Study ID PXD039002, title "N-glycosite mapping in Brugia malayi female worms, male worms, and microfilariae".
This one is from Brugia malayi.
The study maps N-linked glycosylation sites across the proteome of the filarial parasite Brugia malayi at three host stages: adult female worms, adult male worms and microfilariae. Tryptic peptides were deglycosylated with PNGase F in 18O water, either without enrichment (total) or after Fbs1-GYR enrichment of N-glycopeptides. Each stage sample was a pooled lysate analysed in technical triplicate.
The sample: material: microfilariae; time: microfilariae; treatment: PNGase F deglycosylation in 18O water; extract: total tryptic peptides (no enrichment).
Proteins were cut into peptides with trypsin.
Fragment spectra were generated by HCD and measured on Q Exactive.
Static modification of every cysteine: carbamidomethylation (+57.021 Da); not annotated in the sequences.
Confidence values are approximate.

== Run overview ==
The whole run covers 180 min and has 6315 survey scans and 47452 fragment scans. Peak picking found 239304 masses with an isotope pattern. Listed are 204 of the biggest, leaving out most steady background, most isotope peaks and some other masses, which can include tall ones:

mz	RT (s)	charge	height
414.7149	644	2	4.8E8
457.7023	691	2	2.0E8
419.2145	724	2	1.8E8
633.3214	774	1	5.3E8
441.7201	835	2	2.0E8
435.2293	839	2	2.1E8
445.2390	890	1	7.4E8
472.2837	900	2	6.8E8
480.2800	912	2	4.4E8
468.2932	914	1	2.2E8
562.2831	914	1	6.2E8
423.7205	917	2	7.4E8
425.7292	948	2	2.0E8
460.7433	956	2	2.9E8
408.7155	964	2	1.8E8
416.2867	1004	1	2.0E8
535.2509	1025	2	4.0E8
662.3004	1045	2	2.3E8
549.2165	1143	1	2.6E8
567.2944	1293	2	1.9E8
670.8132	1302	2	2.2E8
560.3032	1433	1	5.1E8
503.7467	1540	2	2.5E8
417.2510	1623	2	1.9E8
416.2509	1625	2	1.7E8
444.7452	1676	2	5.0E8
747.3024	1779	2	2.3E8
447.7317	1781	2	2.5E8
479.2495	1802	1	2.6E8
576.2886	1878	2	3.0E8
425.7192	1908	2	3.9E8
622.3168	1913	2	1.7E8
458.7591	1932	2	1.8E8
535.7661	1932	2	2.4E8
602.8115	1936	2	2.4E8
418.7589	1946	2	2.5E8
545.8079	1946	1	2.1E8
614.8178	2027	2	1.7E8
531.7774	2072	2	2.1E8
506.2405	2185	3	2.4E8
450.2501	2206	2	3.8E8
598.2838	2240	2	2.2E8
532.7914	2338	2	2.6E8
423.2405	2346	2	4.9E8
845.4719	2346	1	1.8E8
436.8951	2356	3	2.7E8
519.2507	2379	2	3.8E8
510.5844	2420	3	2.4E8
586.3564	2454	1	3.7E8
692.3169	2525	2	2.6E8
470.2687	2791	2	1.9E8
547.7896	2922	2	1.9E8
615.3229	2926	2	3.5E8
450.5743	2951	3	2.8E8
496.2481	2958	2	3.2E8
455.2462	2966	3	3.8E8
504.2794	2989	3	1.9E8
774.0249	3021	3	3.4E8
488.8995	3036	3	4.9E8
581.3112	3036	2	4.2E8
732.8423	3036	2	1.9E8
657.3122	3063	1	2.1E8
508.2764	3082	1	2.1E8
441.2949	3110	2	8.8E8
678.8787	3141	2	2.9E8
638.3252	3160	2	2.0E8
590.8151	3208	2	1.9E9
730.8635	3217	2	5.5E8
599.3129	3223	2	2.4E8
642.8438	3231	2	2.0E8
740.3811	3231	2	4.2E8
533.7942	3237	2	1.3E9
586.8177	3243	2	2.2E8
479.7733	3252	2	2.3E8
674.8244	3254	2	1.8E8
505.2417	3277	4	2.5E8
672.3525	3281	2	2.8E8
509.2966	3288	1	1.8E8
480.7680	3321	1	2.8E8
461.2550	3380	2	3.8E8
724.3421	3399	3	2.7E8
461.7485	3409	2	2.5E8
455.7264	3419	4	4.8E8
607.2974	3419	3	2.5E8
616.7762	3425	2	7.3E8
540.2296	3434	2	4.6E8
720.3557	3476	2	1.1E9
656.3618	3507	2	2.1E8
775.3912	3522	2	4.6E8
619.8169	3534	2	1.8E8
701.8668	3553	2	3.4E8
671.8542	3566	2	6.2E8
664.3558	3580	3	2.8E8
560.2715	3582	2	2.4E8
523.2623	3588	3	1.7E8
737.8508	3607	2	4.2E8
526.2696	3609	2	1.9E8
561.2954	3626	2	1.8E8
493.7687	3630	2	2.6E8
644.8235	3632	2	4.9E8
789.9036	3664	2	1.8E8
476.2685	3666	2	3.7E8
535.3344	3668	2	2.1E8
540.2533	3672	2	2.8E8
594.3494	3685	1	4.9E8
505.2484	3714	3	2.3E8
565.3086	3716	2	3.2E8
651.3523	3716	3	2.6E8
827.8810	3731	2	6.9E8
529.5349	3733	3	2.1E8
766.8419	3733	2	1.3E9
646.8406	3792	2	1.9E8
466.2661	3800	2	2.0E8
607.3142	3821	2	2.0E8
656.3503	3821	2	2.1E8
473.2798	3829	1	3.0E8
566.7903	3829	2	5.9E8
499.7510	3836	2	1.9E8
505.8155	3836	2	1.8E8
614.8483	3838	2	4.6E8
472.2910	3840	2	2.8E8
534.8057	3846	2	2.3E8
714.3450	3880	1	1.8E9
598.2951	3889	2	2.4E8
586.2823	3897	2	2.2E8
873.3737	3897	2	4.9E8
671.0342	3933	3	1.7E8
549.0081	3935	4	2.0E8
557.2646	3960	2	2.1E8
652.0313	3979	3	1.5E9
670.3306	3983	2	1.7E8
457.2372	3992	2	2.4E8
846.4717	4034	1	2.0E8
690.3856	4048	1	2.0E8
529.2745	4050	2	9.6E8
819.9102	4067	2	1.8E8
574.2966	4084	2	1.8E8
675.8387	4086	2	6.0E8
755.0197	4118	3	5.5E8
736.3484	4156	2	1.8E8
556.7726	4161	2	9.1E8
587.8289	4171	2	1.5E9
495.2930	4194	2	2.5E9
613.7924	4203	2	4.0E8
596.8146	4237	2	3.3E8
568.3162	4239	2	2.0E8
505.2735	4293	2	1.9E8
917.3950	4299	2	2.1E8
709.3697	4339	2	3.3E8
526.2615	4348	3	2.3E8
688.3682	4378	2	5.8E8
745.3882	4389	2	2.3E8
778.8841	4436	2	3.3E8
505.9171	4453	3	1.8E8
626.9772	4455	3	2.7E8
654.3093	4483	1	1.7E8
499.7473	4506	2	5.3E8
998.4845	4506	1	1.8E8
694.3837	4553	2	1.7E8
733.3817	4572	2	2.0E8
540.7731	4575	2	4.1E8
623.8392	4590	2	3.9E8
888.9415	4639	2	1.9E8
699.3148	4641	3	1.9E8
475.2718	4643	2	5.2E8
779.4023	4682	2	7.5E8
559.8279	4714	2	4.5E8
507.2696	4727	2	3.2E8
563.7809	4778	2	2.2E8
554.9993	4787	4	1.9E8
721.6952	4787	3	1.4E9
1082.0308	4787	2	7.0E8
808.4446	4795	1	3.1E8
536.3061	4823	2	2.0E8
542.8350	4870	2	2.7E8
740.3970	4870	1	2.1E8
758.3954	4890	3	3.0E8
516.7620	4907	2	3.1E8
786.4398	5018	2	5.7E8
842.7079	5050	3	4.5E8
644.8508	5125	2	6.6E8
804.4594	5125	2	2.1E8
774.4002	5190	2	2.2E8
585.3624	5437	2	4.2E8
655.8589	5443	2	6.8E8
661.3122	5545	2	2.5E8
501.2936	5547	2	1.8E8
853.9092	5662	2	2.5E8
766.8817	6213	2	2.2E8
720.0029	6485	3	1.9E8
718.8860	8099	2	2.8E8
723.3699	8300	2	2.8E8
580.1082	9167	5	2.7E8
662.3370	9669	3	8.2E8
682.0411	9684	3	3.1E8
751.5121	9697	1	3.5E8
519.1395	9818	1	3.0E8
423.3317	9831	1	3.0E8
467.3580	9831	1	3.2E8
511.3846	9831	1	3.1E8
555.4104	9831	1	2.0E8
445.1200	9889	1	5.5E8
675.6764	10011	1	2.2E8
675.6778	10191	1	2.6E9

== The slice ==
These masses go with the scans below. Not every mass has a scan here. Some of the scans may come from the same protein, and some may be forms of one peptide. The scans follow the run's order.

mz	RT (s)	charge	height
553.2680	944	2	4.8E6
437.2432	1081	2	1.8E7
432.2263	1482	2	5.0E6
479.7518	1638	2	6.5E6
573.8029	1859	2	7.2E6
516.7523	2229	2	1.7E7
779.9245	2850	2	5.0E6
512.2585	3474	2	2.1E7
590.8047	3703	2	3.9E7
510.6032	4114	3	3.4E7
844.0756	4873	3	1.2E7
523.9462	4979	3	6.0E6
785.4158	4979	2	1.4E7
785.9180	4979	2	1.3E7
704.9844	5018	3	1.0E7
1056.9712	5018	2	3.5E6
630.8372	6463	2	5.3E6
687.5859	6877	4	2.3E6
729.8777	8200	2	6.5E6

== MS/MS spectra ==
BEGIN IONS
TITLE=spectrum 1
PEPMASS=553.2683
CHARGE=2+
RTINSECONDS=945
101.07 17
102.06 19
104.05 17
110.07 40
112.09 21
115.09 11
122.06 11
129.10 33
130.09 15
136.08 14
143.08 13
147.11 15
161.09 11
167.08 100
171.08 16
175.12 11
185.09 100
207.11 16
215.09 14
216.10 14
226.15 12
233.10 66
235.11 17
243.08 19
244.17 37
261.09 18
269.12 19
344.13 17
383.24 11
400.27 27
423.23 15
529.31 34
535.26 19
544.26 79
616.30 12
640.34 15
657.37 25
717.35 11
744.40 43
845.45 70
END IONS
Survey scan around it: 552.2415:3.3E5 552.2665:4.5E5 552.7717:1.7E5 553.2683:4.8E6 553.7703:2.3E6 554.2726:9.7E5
Shortlist:
1. EMTSQERPK (confidence 99%)
Annotated peaks:
147.11 → y1
244.17 → y2
400.27 → y3
529.31 → y4
657.37 → y5
744.40 → y6
845.45 → y7
423.23 → y7^2
261.09 → b2
129.10 → y1-H2O
130.09 → y1-NH3
226.15 → y2-H2O
383.24 → y3-NH3
640.34 → y5-NH3
243.08 → b2-H2O
344.13 → b3-H2O
102.06 → a1
233.10 → a2
544.26 → p-H2O^2
216.10 → internal SQ
101.07 → immonium Q
104.05 → immonium M
112.09 → immonium R-NH3

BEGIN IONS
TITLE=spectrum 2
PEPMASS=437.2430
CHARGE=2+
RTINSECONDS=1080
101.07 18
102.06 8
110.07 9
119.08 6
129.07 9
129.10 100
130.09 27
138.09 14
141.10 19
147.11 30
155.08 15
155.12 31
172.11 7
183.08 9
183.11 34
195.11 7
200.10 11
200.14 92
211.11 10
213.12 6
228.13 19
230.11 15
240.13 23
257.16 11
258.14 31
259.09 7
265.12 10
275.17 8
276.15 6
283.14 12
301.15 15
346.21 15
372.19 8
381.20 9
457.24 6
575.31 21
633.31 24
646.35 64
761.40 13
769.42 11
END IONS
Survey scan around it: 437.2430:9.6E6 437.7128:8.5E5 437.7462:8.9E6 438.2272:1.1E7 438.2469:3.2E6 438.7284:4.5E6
Shortlist:
1. NLATQAQK (confidence 99%)
Annotated peaks:
147.11 → y1
275.17 → y2
346.21 → y3
575.31 → y5
646.35 → y6
228.13 → b2
129.10 → y1-H2O
130.09 → y1-NH3
257.16 → y2-H2O
258.14 → y2-NH3
457.24 → y4-NH3
211.11 → b2-NH3
200.14 → a2
172.11 → internal QA-CO
200.10 → internal QA
230.11 → internal TQ
283.14 → internal ATQ-H2O
301.15 → internal ATQ
372.19 → internal ATQA
101.07 → immonium Q

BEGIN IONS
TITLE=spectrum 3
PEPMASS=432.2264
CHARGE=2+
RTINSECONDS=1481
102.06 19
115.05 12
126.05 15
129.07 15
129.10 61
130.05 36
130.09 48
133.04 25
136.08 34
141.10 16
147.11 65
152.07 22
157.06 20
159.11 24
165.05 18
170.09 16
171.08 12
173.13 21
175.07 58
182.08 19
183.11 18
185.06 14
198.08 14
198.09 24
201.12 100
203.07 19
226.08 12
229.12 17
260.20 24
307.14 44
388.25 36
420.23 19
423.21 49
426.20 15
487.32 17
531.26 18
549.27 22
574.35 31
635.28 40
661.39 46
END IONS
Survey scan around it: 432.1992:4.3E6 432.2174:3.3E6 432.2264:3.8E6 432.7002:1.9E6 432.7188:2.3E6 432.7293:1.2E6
Shortlist:
1. DSSSVGALK (confidence 99%)
Annotated peaks:
147.11 → y1
260.20 → y2
388.25 → y4
487.32 → y5
574.35 → y6
661.39 → y7
203.07 → b2
129.10 → y1-H2O
130.09 → y1-NH3
185.06 → b2-H2O
175.07 → a2

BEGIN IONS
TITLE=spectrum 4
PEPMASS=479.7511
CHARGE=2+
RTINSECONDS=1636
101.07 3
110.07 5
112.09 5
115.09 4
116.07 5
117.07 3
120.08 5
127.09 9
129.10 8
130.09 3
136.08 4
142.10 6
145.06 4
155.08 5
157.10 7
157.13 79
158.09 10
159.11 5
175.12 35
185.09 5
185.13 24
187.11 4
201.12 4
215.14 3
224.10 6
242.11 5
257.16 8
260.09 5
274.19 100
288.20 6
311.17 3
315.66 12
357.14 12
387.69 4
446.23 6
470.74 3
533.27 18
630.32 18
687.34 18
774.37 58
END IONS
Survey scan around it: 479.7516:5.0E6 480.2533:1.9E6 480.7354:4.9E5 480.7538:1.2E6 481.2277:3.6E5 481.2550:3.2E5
Shortlist:
1. ALSGPSGDVR (confidence 99%)
Annotated peaks:
175.12 → y1
274.19 → y2
446.23 → y4
533.27 → y5
630.32 → y6
315.66 → y6^2
687.34 → y7
774.37 → y8
387.69 → y8^2
185.13 → b2
158.09 → y1-NH3
257.16 → y2-NH3
311.17 → b4-H2O
157.13 → a2
470.74 → p-H2O^2
117.07 → internal SG-CO
127.09 → internal GP-CO
145.06 → internal SG
155.08 → internal GP
157.10 → internal PS-CO
185.09 → internal PS
201.12 → internal LS
224.10 → internal SGP-H2O
242.11 → internal SGP
260.09 → internal SGD
357.14 → internal PSGD
112.09 → immonium R-NH3

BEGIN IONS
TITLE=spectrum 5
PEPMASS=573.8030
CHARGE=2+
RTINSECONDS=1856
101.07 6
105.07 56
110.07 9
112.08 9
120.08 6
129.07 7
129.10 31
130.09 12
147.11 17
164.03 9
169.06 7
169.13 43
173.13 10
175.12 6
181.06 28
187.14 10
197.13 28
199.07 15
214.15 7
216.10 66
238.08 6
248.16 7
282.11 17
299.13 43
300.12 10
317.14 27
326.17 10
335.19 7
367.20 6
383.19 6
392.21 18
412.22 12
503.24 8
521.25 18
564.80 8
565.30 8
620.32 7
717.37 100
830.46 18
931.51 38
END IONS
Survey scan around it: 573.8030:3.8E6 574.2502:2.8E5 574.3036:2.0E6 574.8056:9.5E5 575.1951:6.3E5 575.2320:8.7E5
Shortlist:
1. SQTLPVEGSTK (confidence 99%)
Annotated peaks:
147.11 → y1
248.16 → y2
335.19 → y3
392.21 → y4
521.25 → y5
620.32 → y6
717.37 → y7
830.46 → y8
931.51 → y9
216.10 → b2
317.14 → b3
129.10 → y1-H2O
130.09 → y1-NH3
503.24 → y5-H2O
199.07 → b2-NH3
299.13 → b3-H2O
300.12 → b3-NH3
412.22 → b4-H2O
564.80 → p-H2O^2
169.13 → internal PV-CO
197.13 → internal PV
326.17 → internal PVE
383.19 → internal PVEG
101.07 → immonium Q
565.30 → p-H2O^2 isotope

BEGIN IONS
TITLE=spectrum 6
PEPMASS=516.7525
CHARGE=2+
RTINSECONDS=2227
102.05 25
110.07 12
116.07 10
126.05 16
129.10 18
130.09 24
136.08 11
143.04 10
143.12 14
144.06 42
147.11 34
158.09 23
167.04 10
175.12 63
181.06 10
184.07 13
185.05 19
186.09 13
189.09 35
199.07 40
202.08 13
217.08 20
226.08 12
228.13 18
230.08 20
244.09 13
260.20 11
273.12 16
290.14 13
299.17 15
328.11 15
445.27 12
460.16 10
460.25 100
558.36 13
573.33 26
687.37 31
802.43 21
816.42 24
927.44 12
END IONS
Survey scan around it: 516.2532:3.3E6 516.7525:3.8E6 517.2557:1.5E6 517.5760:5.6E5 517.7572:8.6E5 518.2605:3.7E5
Shortlist:
1. DTENIGLDR (confidence 99%)
Annotated peaks:
175.12 → y1
290.14 → y2
460.25 → y4
573.33 → y5
687.37 → y6
816.42 → y7
217.08 → b2
460.16 → b4
158.09 → y1-NH3
273.12 → y2-NH3
199.07 → b2-H2O
328.11 → b3-H2O
189.09 → a2
226.08 → internal EN-H2O
228.13 → internal NI
244.09 → internal EN
102.05 → immonium E

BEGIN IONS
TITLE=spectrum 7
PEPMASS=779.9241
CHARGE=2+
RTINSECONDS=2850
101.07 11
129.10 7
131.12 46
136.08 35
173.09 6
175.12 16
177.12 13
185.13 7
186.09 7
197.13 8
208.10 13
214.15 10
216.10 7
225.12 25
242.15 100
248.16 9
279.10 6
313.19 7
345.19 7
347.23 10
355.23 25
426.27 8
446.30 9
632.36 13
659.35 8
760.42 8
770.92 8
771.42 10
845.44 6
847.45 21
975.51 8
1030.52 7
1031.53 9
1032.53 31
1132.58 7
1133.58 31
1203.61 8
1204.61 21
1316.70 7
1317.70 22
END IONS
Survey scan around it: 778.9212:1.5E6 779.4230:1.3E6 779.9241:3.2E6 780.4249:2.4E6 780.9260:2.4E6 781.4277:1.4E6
Shortlist:
1. LQLATGQSQGEVVAR at M+2 (confidence 85%)
Annotated peaks:
175.12 → y1
845.44 → y8
1030.52 → y10
242.15 → b2
355.23 → b3
426.27 → b4
225.12 → b2-NH3
214.15 → a2
313.19 → internal QLA
101.07 → immonium Q
1031.53 → y10 isotope
1032.53 → y10 2nd isotope

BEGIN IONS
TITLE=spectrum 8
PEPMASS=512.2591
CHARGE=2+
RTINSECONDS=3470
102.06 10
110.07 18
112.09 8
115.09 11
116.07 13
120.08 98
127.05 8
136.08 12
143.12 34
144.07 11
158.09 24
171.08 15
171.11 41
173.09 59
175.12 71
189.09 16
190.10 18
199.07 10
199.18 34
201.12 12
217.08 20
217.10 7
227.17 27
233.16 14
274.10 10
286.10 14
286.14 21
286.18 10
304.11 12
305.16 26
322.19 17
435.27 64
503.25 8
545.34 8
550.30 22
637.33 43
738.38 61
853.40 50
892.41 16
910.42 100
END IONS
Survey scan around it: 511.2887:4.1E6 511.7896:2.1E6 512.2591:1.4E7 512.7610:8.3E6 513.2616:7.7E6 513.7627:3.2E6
Shortlist:
1. LGDTSDLFR (confidence 99%)
Annotated peaks:
175.12 → y1
322.19 → y2
435.27 → y3
550.30 → y4
637.33 → y5
738.38 → y6
853.40 → y7
910.42 → y8
171.11 → b2
286.14 → b3
158.09 → y1-NH3
305.16 → y2-NH3
892.41 → y8-H2O
143.12 → a2
503.25 → p-H2O^2
171.08 → internal TS-H2O
189.09 → internal TS
199.07 → internal DT-H2O
217.08 → internal DT
274.10 → internal GDT
286.10 → internal DTS-H2O
304.11 → internal DTS
112.09 → immonium R-NH3
120.08 → immonium F

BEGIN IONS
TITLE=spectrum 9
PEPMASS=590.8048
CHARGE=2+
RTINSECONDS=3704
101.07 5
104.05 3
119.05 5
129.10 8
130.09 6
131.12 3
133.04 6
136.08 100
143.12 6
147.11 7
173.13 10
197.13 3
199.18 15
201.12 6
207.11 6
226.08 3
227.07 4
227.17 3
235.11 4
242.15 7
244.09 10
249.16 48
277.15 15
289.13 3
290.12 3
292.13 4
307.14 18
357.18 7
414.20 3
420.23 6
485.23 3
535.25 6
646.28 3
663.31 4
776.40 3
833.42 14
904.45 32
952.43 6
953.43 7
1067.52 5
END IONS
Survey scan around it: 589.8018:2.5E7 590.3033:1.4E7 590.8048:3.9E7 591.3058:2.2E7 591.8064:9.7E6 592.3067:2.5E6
Shortlist:
1. LYAGLQDLCK (confidence 99%)
Annotated peaks:
147.11 → y1
307.14 → y2
420.23 → y3
535.25 → y4
663.31 → y5
776.40 → y6
833.42 → y7
904.45 → y8
1067.52 → y9
277.15 → b2
129.10 → y1-H2O
130.09 → y1-NH3
289.13 → y2-H2O
290.12 → y2-NH3
646.28 → y5-NH3
249.16 → a2
207.11 → internal YA-CO
235.11 → internal YA
242.15 → internal LQ
244.09 → internal QD
292.13 → internal YAG
357.18 → internal LQD
414.20 → internal GLQD
101.07 → immonium Q
133.04 → immonium C(cam)
136.08 → immonium Y

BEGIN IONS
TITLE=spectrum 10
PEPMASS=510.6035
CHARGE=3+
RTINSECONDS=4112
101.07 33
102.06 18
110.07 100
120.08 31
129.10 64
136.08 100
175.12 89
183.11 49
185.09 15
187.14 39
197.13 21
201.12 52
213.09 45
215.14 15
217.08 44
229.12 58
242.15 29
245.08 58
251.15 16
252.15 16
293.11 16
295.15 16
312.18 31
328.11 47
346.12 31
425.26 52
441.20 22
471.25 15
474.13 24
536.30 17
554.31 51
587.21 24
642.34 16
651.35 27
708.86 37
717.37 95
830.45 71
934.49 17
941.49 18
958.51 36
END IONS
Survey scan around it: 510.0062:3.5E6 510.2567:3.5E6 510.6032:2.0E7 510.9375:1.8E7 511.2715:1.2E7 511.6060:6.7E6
Shortlist:
1. LDETLQLYELHR (confidence 99%)
Annotated peaks:
175.12 → y1
312.18 → y2
425.26 → y3
554.31 → y4
717.37 → y5
830.45 → y6
958.51 → y7
536.30 → y8^2
651.35 → y10^2
708.86 → y11^2
229.12 → b2
295.15 → y2-NH3
941.49 → y7-NH3
471.25 → y7-NH3^2
642.34 → y10-H2O^2
441.20 → b4-H2O
201.12 → a2
187.14 → internal TL-CO
197.13 → internal TL-H2O
215.14 → internal TL
217.08 → internal DE-CO
242.15 → internal LQ
245.08 → internal DE
251.15 → internal LH
293.11 → internal YE
328.11 → internal DET-H2O
346.12 → internal DET
101.07 → immonium Q
102.06 → immonium E
110.07 → immonium H
136.08 → immonium Y

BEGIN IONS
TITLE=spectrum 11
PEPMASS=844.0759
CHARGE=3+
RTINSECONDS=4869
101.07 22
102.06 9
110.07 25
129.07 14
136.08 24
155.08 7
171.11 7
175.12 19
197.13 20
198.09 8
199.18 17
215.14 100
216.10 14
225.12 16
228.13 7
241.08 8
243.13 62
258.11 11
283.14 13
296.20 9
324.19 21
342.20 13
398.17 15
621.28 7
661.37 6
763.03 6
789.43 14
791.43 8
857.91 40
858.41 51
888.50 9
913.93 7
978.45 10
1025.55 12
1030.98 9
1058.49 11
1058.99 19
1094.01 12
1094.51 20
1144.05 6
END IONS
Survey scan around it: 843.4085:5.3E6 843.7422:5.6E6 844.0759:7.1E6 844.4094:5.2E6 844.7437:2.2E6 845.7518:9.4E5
Shortlist:
1. ELVAGSQEPGQDYEHVQMLIER at M+2 (confidence 90%)
Annotated peaks:
175.12 → y1
661.37 → y5
789.43 → y6
888.50 → y7
1025.55 → y8
857.91 → y14^2
1058.49 → y18^2
1094.01 → y19^2
243.13 → b2
342.20 → b3
225.12 → b2-H2O
324.19 → b3-H2O
102.06 → a1
215.14 → a2
129.07 → internal AG
155.08 → internal PG
171.11 → internal VA
198.09 → internal SQ-H2O
216.10 → internal SQ
228.13 → internal VQ
258.11 → internal QE
283.14 → internal PGQ
398.17 → internal PGQD
101.07 → immonium Q
110.07 → immonium H
136.08 → immonium Y
858.41 → y14^2 isotope
1058.99 → y18^2 isotope
1094.51 → y19^2 isotope

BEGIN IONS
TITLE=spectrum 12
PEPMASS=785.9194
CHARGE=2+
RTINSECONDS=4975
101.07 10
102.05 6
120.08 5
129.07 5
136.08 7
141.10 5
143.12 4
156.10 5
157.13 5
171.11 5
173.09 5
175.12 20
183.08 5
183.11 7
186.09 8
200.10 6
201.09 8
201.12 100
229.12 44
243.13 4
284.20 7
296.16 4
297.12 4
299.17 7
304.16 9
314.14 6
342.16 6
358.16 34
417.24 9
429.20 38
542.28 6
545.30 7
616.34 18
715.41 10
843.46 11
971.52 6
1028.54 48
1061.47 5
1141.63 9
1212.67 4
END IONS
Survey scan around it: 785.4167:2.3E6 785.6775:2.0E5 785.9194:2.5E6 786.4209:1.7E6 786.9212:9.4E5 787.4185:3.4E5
Shortlist:
1. DIEAIGQQVAQIER at M+1 (confidence 99%)
Annotated peaks:
175.12 → y1
304.16 → y2
417.24 → y3
545.30 → y4
616.34 → y5
715.41 → y6
843.46 → y7
971.52 → y8
1028.54 → y9
1141.63 → y10
1212.67 → y11
229.12 → b2
358.16 → b3
429.20 → b4
542.28 → b5
201.12 → a2
143.12 → internal IG-CO
171.11 → internal IG
173.09 → internal EA-CO
183.08 → internal EA-H2O
186.09 → internal GQ
200.10 → internal AQ
201.09 → internal EA
243.13 → internal IE
299.17 → internal IGQ
314.14 → internal GQQ
101.07 → immonium Q
102.05 → immonium E

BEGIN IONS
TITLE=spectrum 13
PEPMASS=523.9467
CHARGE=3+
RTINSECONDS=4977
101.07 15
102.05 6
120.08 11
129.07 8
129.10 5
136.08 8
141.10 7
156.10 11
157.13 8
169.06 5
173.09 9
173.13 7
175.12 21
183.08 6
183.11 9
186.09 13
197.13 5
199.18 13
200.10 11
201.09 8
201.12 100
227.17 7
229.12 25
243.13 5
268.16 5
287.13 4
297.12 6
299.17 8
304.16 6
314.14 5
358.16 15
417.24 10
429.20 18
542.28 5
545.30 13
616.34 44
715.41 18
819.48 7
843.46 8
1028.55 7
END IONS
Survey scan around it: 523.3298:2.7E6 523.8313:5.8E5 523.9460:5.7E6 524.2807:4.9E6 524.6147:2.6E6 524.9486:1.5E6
Shortlist:
1. DIEAIGQQVAQIER (confidence 99%)
Annotated peaks:
175.12 → y1
304.16 → y2
417.24 → y3
545.30 → y4
616.34 → y5
715.41 → y6
843.46 → y7
1028.55 → y9
229.12 → b2
358.16 → b3
429.20 → b4
542.28 → b5
287.13 → y2-NH3
201.12 → a2
173.09 → internal EA-CO
183.08 → internal EA-H2O
186.09 → internal GQ
200.10 → internal AQ
201.09 → internal EA
243.13 → internal IE
299.17 → internal IGQ
314.14 → internal GQQ
101.07 → immonium Q
102.05 → immonium E

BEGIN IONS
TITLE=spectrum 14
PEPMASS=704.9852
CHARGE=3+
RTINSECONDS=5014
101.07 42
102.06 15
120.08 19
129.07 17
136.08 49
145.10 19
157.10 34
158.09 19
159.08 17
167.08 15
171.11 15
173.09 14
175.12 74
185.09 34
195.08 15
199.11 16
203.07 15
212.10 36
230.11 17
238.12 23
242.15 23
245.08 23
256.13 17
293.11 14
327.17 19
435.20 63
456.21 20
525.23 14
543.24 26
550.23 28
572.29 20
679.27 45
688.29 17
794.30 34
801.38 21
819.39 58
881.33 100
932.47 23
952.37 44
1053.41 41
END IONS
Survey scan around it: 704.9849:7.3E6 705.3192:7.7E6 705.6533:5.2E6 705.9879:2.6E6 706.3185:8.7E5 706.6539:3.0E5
Shortlist:
1. SPTGAEYLLQTASDEDMER (confidence 99%)
Annotated peaks:
175.12 → y1
435.20 → y3
550.23 → y4
679.27 → y5
794.30 → y6
881.33 → y7
952.37 → y8
1053.41 → y9
185.09 → b2
543.24 → b6
819.39 → b8
932.47 → b9
158.09 → y1-NH3
167.08 → b2-H2O
525.23 → b6-H2O
688.29 → b7-H2O
801.38 → b8-H2O
157.10 → a2
129.07 → internal GA
145.10 → internal TA-CO
159.08 → internal TG
171.11 → internal PT-CO
173.09 → internal TA
199.11 → internal PT
203.07 → internal SD
212.10 → internal QT-H2O
230.11 → internal QT
238.12 → internal PTG-H2O
242.15 → internal LQ
245.08 → internal DE
256.13 → internal PTG
293.11 → internal EY
327.17 → internal PTGA
456.21 → internal PTGAE
101.07 → immonium Q
102.06 → immonium E
136.08 → immonium Y

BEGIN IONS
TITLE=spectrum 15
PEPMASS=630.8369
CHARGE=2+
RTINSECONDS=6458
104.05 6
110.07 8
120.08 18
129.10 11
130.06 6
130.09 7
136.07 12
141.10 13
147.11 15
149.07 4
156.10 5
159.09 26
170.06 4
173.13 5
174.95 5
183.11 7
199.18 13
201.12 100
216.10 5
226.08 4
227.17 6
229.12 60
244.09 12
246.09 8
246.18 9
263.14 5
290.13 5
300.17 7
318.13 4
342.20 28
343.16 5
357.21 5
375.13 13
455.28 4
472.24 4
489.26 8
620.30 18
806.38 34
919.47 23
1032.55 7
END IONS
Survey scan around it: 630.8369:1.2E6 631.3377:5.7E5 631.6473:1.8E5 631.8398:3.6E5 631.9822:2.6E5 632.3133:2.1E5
Shortlist:
1. DLLLWMNEVK (confidence 99%)
Annotated peaks:
147.11 → y1
246.18 → y2
489.26 → y4
620.30 → y5
806.38 → y6
919.47 → y7
1032.55 → y8
229.12 → b2
342.20 → b3
455.28 → b4
129.10 → y1-H2O
130.09 → y1-NH3
357.21 → y3-H2O
472.24 → y4-NH3
201.12 → a2
199.18 → internal LL-CO
216.10 → internal NE-CO
226.08 → internal NE-H2O
227.17 → internal LL
244.09 → internal NE
246.09 → internal MN
290.13 → internal WM-CO
300.17 → internal LW
318.13 → internal WM
343.16 → internal NEV
375.13 → internal MNE
104.05 → immonium M
159.09 → immonium W

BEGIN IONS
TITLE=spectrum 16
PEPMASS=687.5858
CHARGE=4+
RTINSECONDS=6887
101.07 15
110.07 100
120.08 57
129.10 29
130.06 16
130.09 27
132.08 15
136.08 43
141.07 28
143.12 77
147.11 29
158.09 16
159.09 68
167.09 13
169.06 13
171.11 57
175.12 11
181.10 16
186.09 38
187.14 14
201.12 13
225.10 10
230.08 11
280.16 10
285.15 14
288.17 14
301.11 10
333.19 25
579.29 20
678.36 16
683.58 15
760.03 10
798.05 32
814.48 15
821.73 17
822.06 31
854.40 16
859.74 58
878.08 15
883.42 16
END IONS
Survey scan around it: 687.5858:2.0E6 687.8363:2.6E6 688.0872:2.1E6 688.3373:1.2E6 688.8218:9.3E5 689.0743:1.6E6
Shortlist:
1. VANANDACDHLIATGHSDAPTVALWK (confidence 90%)
Annotated peaks:
147.11 → y1
333.19 → y2
814.48 → y7
760.03 → y21^3
798.05 → y22^3
821.73 → y23^3
859.74 → y24^3
883.42 → y25^3
171.11 → b2
285.15 → b3
129.10 → y1-H2O
130.09 → y1-NH3
143.12 → a2
158.09 → internal AN-CO
186.09 → internal AN
201.12 → internal TV
225.10 → internal HS
230.08 → internal ND
301.11 → internal AND
110.07 → immonium H
159.09 → immonium W
822.06 → y23^3 isotope

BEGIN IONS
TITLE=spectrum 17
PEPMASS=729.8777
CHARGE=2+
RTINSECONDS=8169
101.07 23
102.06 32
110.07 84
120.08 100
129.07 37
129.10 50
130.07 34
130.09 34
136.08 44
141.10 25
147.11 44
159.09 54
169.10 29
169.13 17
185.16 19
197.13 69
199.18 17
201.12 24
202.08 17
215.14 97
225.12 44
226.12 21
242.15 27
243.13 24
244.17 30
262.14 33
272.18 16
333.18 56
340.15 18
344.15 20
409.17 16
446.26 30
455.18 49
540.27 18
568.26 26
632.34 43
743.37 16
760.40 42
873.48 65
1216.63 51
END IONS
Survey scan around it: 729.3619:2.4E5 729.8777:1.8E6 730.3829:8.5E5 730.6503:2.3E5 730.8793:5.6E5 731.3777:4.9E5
Shortlist:
1. EIDDLLQWIADK (confidence 99%)
Annotated peaks:
147.11 → y1
262.14 → y2
333.18 → y3
446.26 → y4
632.34 → y5
760.40 → y6
873.48 → y7
1216.63 → y10
243.13 → b2
129.10 → y1-H2O
130.09 → y1-NH3
743.37 → y6-NH3
225.12 → b2-H2O
340.15 → b3-H2O
455.18 → b4-H2O
568.26 → b5-H2O
102.06 → a1
215.14 → a2
242.15 → internal LQ
344.15 → internal IDD
101.07 → immonium Q
159.09 → immonium W

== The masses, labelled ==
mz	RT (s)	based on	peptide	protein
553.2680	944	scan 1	EMTSQERPK	Bma-unc-70
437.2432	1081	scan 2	NLATQAQK	Bma-unc-70
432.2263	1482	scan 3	DSSSVGALK	Bma-unc-70
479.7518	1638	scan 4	ALSGPSGDVR	Bma-unc-70
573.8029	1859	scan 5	SQTLPVEGSTK	Bma-unc-70
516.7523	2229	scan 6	DTENIGLDR	Bma-unc-70
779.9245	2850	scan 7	LQLATGQSQGEVVAR at M+2	Bma-unc-70
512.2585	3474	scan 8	LGDTSDLFR	Bma-unc-70
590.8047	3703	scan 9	LYAGLQDLCK	Bma-unc-70
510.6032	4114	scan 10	LDETLQLYELHR	Bma-unc-70
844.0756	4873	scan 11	ELVAGSQEPGQDYEHVQMLIER at M+2	Bma-unc-70
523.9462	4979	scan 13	DIEAIGQQVAQIER	Bma-unc-70
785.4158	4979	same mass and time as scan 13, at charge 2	DIEAIGQQVAQIER	Bma-unc-70
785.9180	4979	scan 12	DIEAIGQQVAQIER at M+1	Bma-unc-70
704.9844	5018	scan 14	SPTGAEYLLQTASDEDMER	Bma-unc-70
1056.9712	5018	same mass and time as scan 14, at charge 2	SPTGAEYLLQTASDEDMER	Bma-unc-70
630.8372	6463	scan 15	DLLLWMNEVK	Bma-unc-70
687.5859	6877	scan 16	VANANDACDHLIATGHSDAPTVALWK	Bma-unc-70
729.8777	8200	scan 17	EIDDLLQWIADK	Bma-unc-70

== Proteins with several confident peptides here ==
- Scans 1, 2, 3, 4, 5, 6, 7, 8, 9, 10, 11, 12, 13, 14, 15, 16 and 17: 16 peptides of Spectrin beta chain (Bma-unc-70, A0A1I9G2K0). These scans cover residues 1723-1730, 1752-1761, 1767-1812, 1819-1853, 1908-1916, 1925-1938, 1980-1988, 1995-2004, 2006-2014, 2172-2181, 2357-2375 and 2380-2405 of its 2416 residues.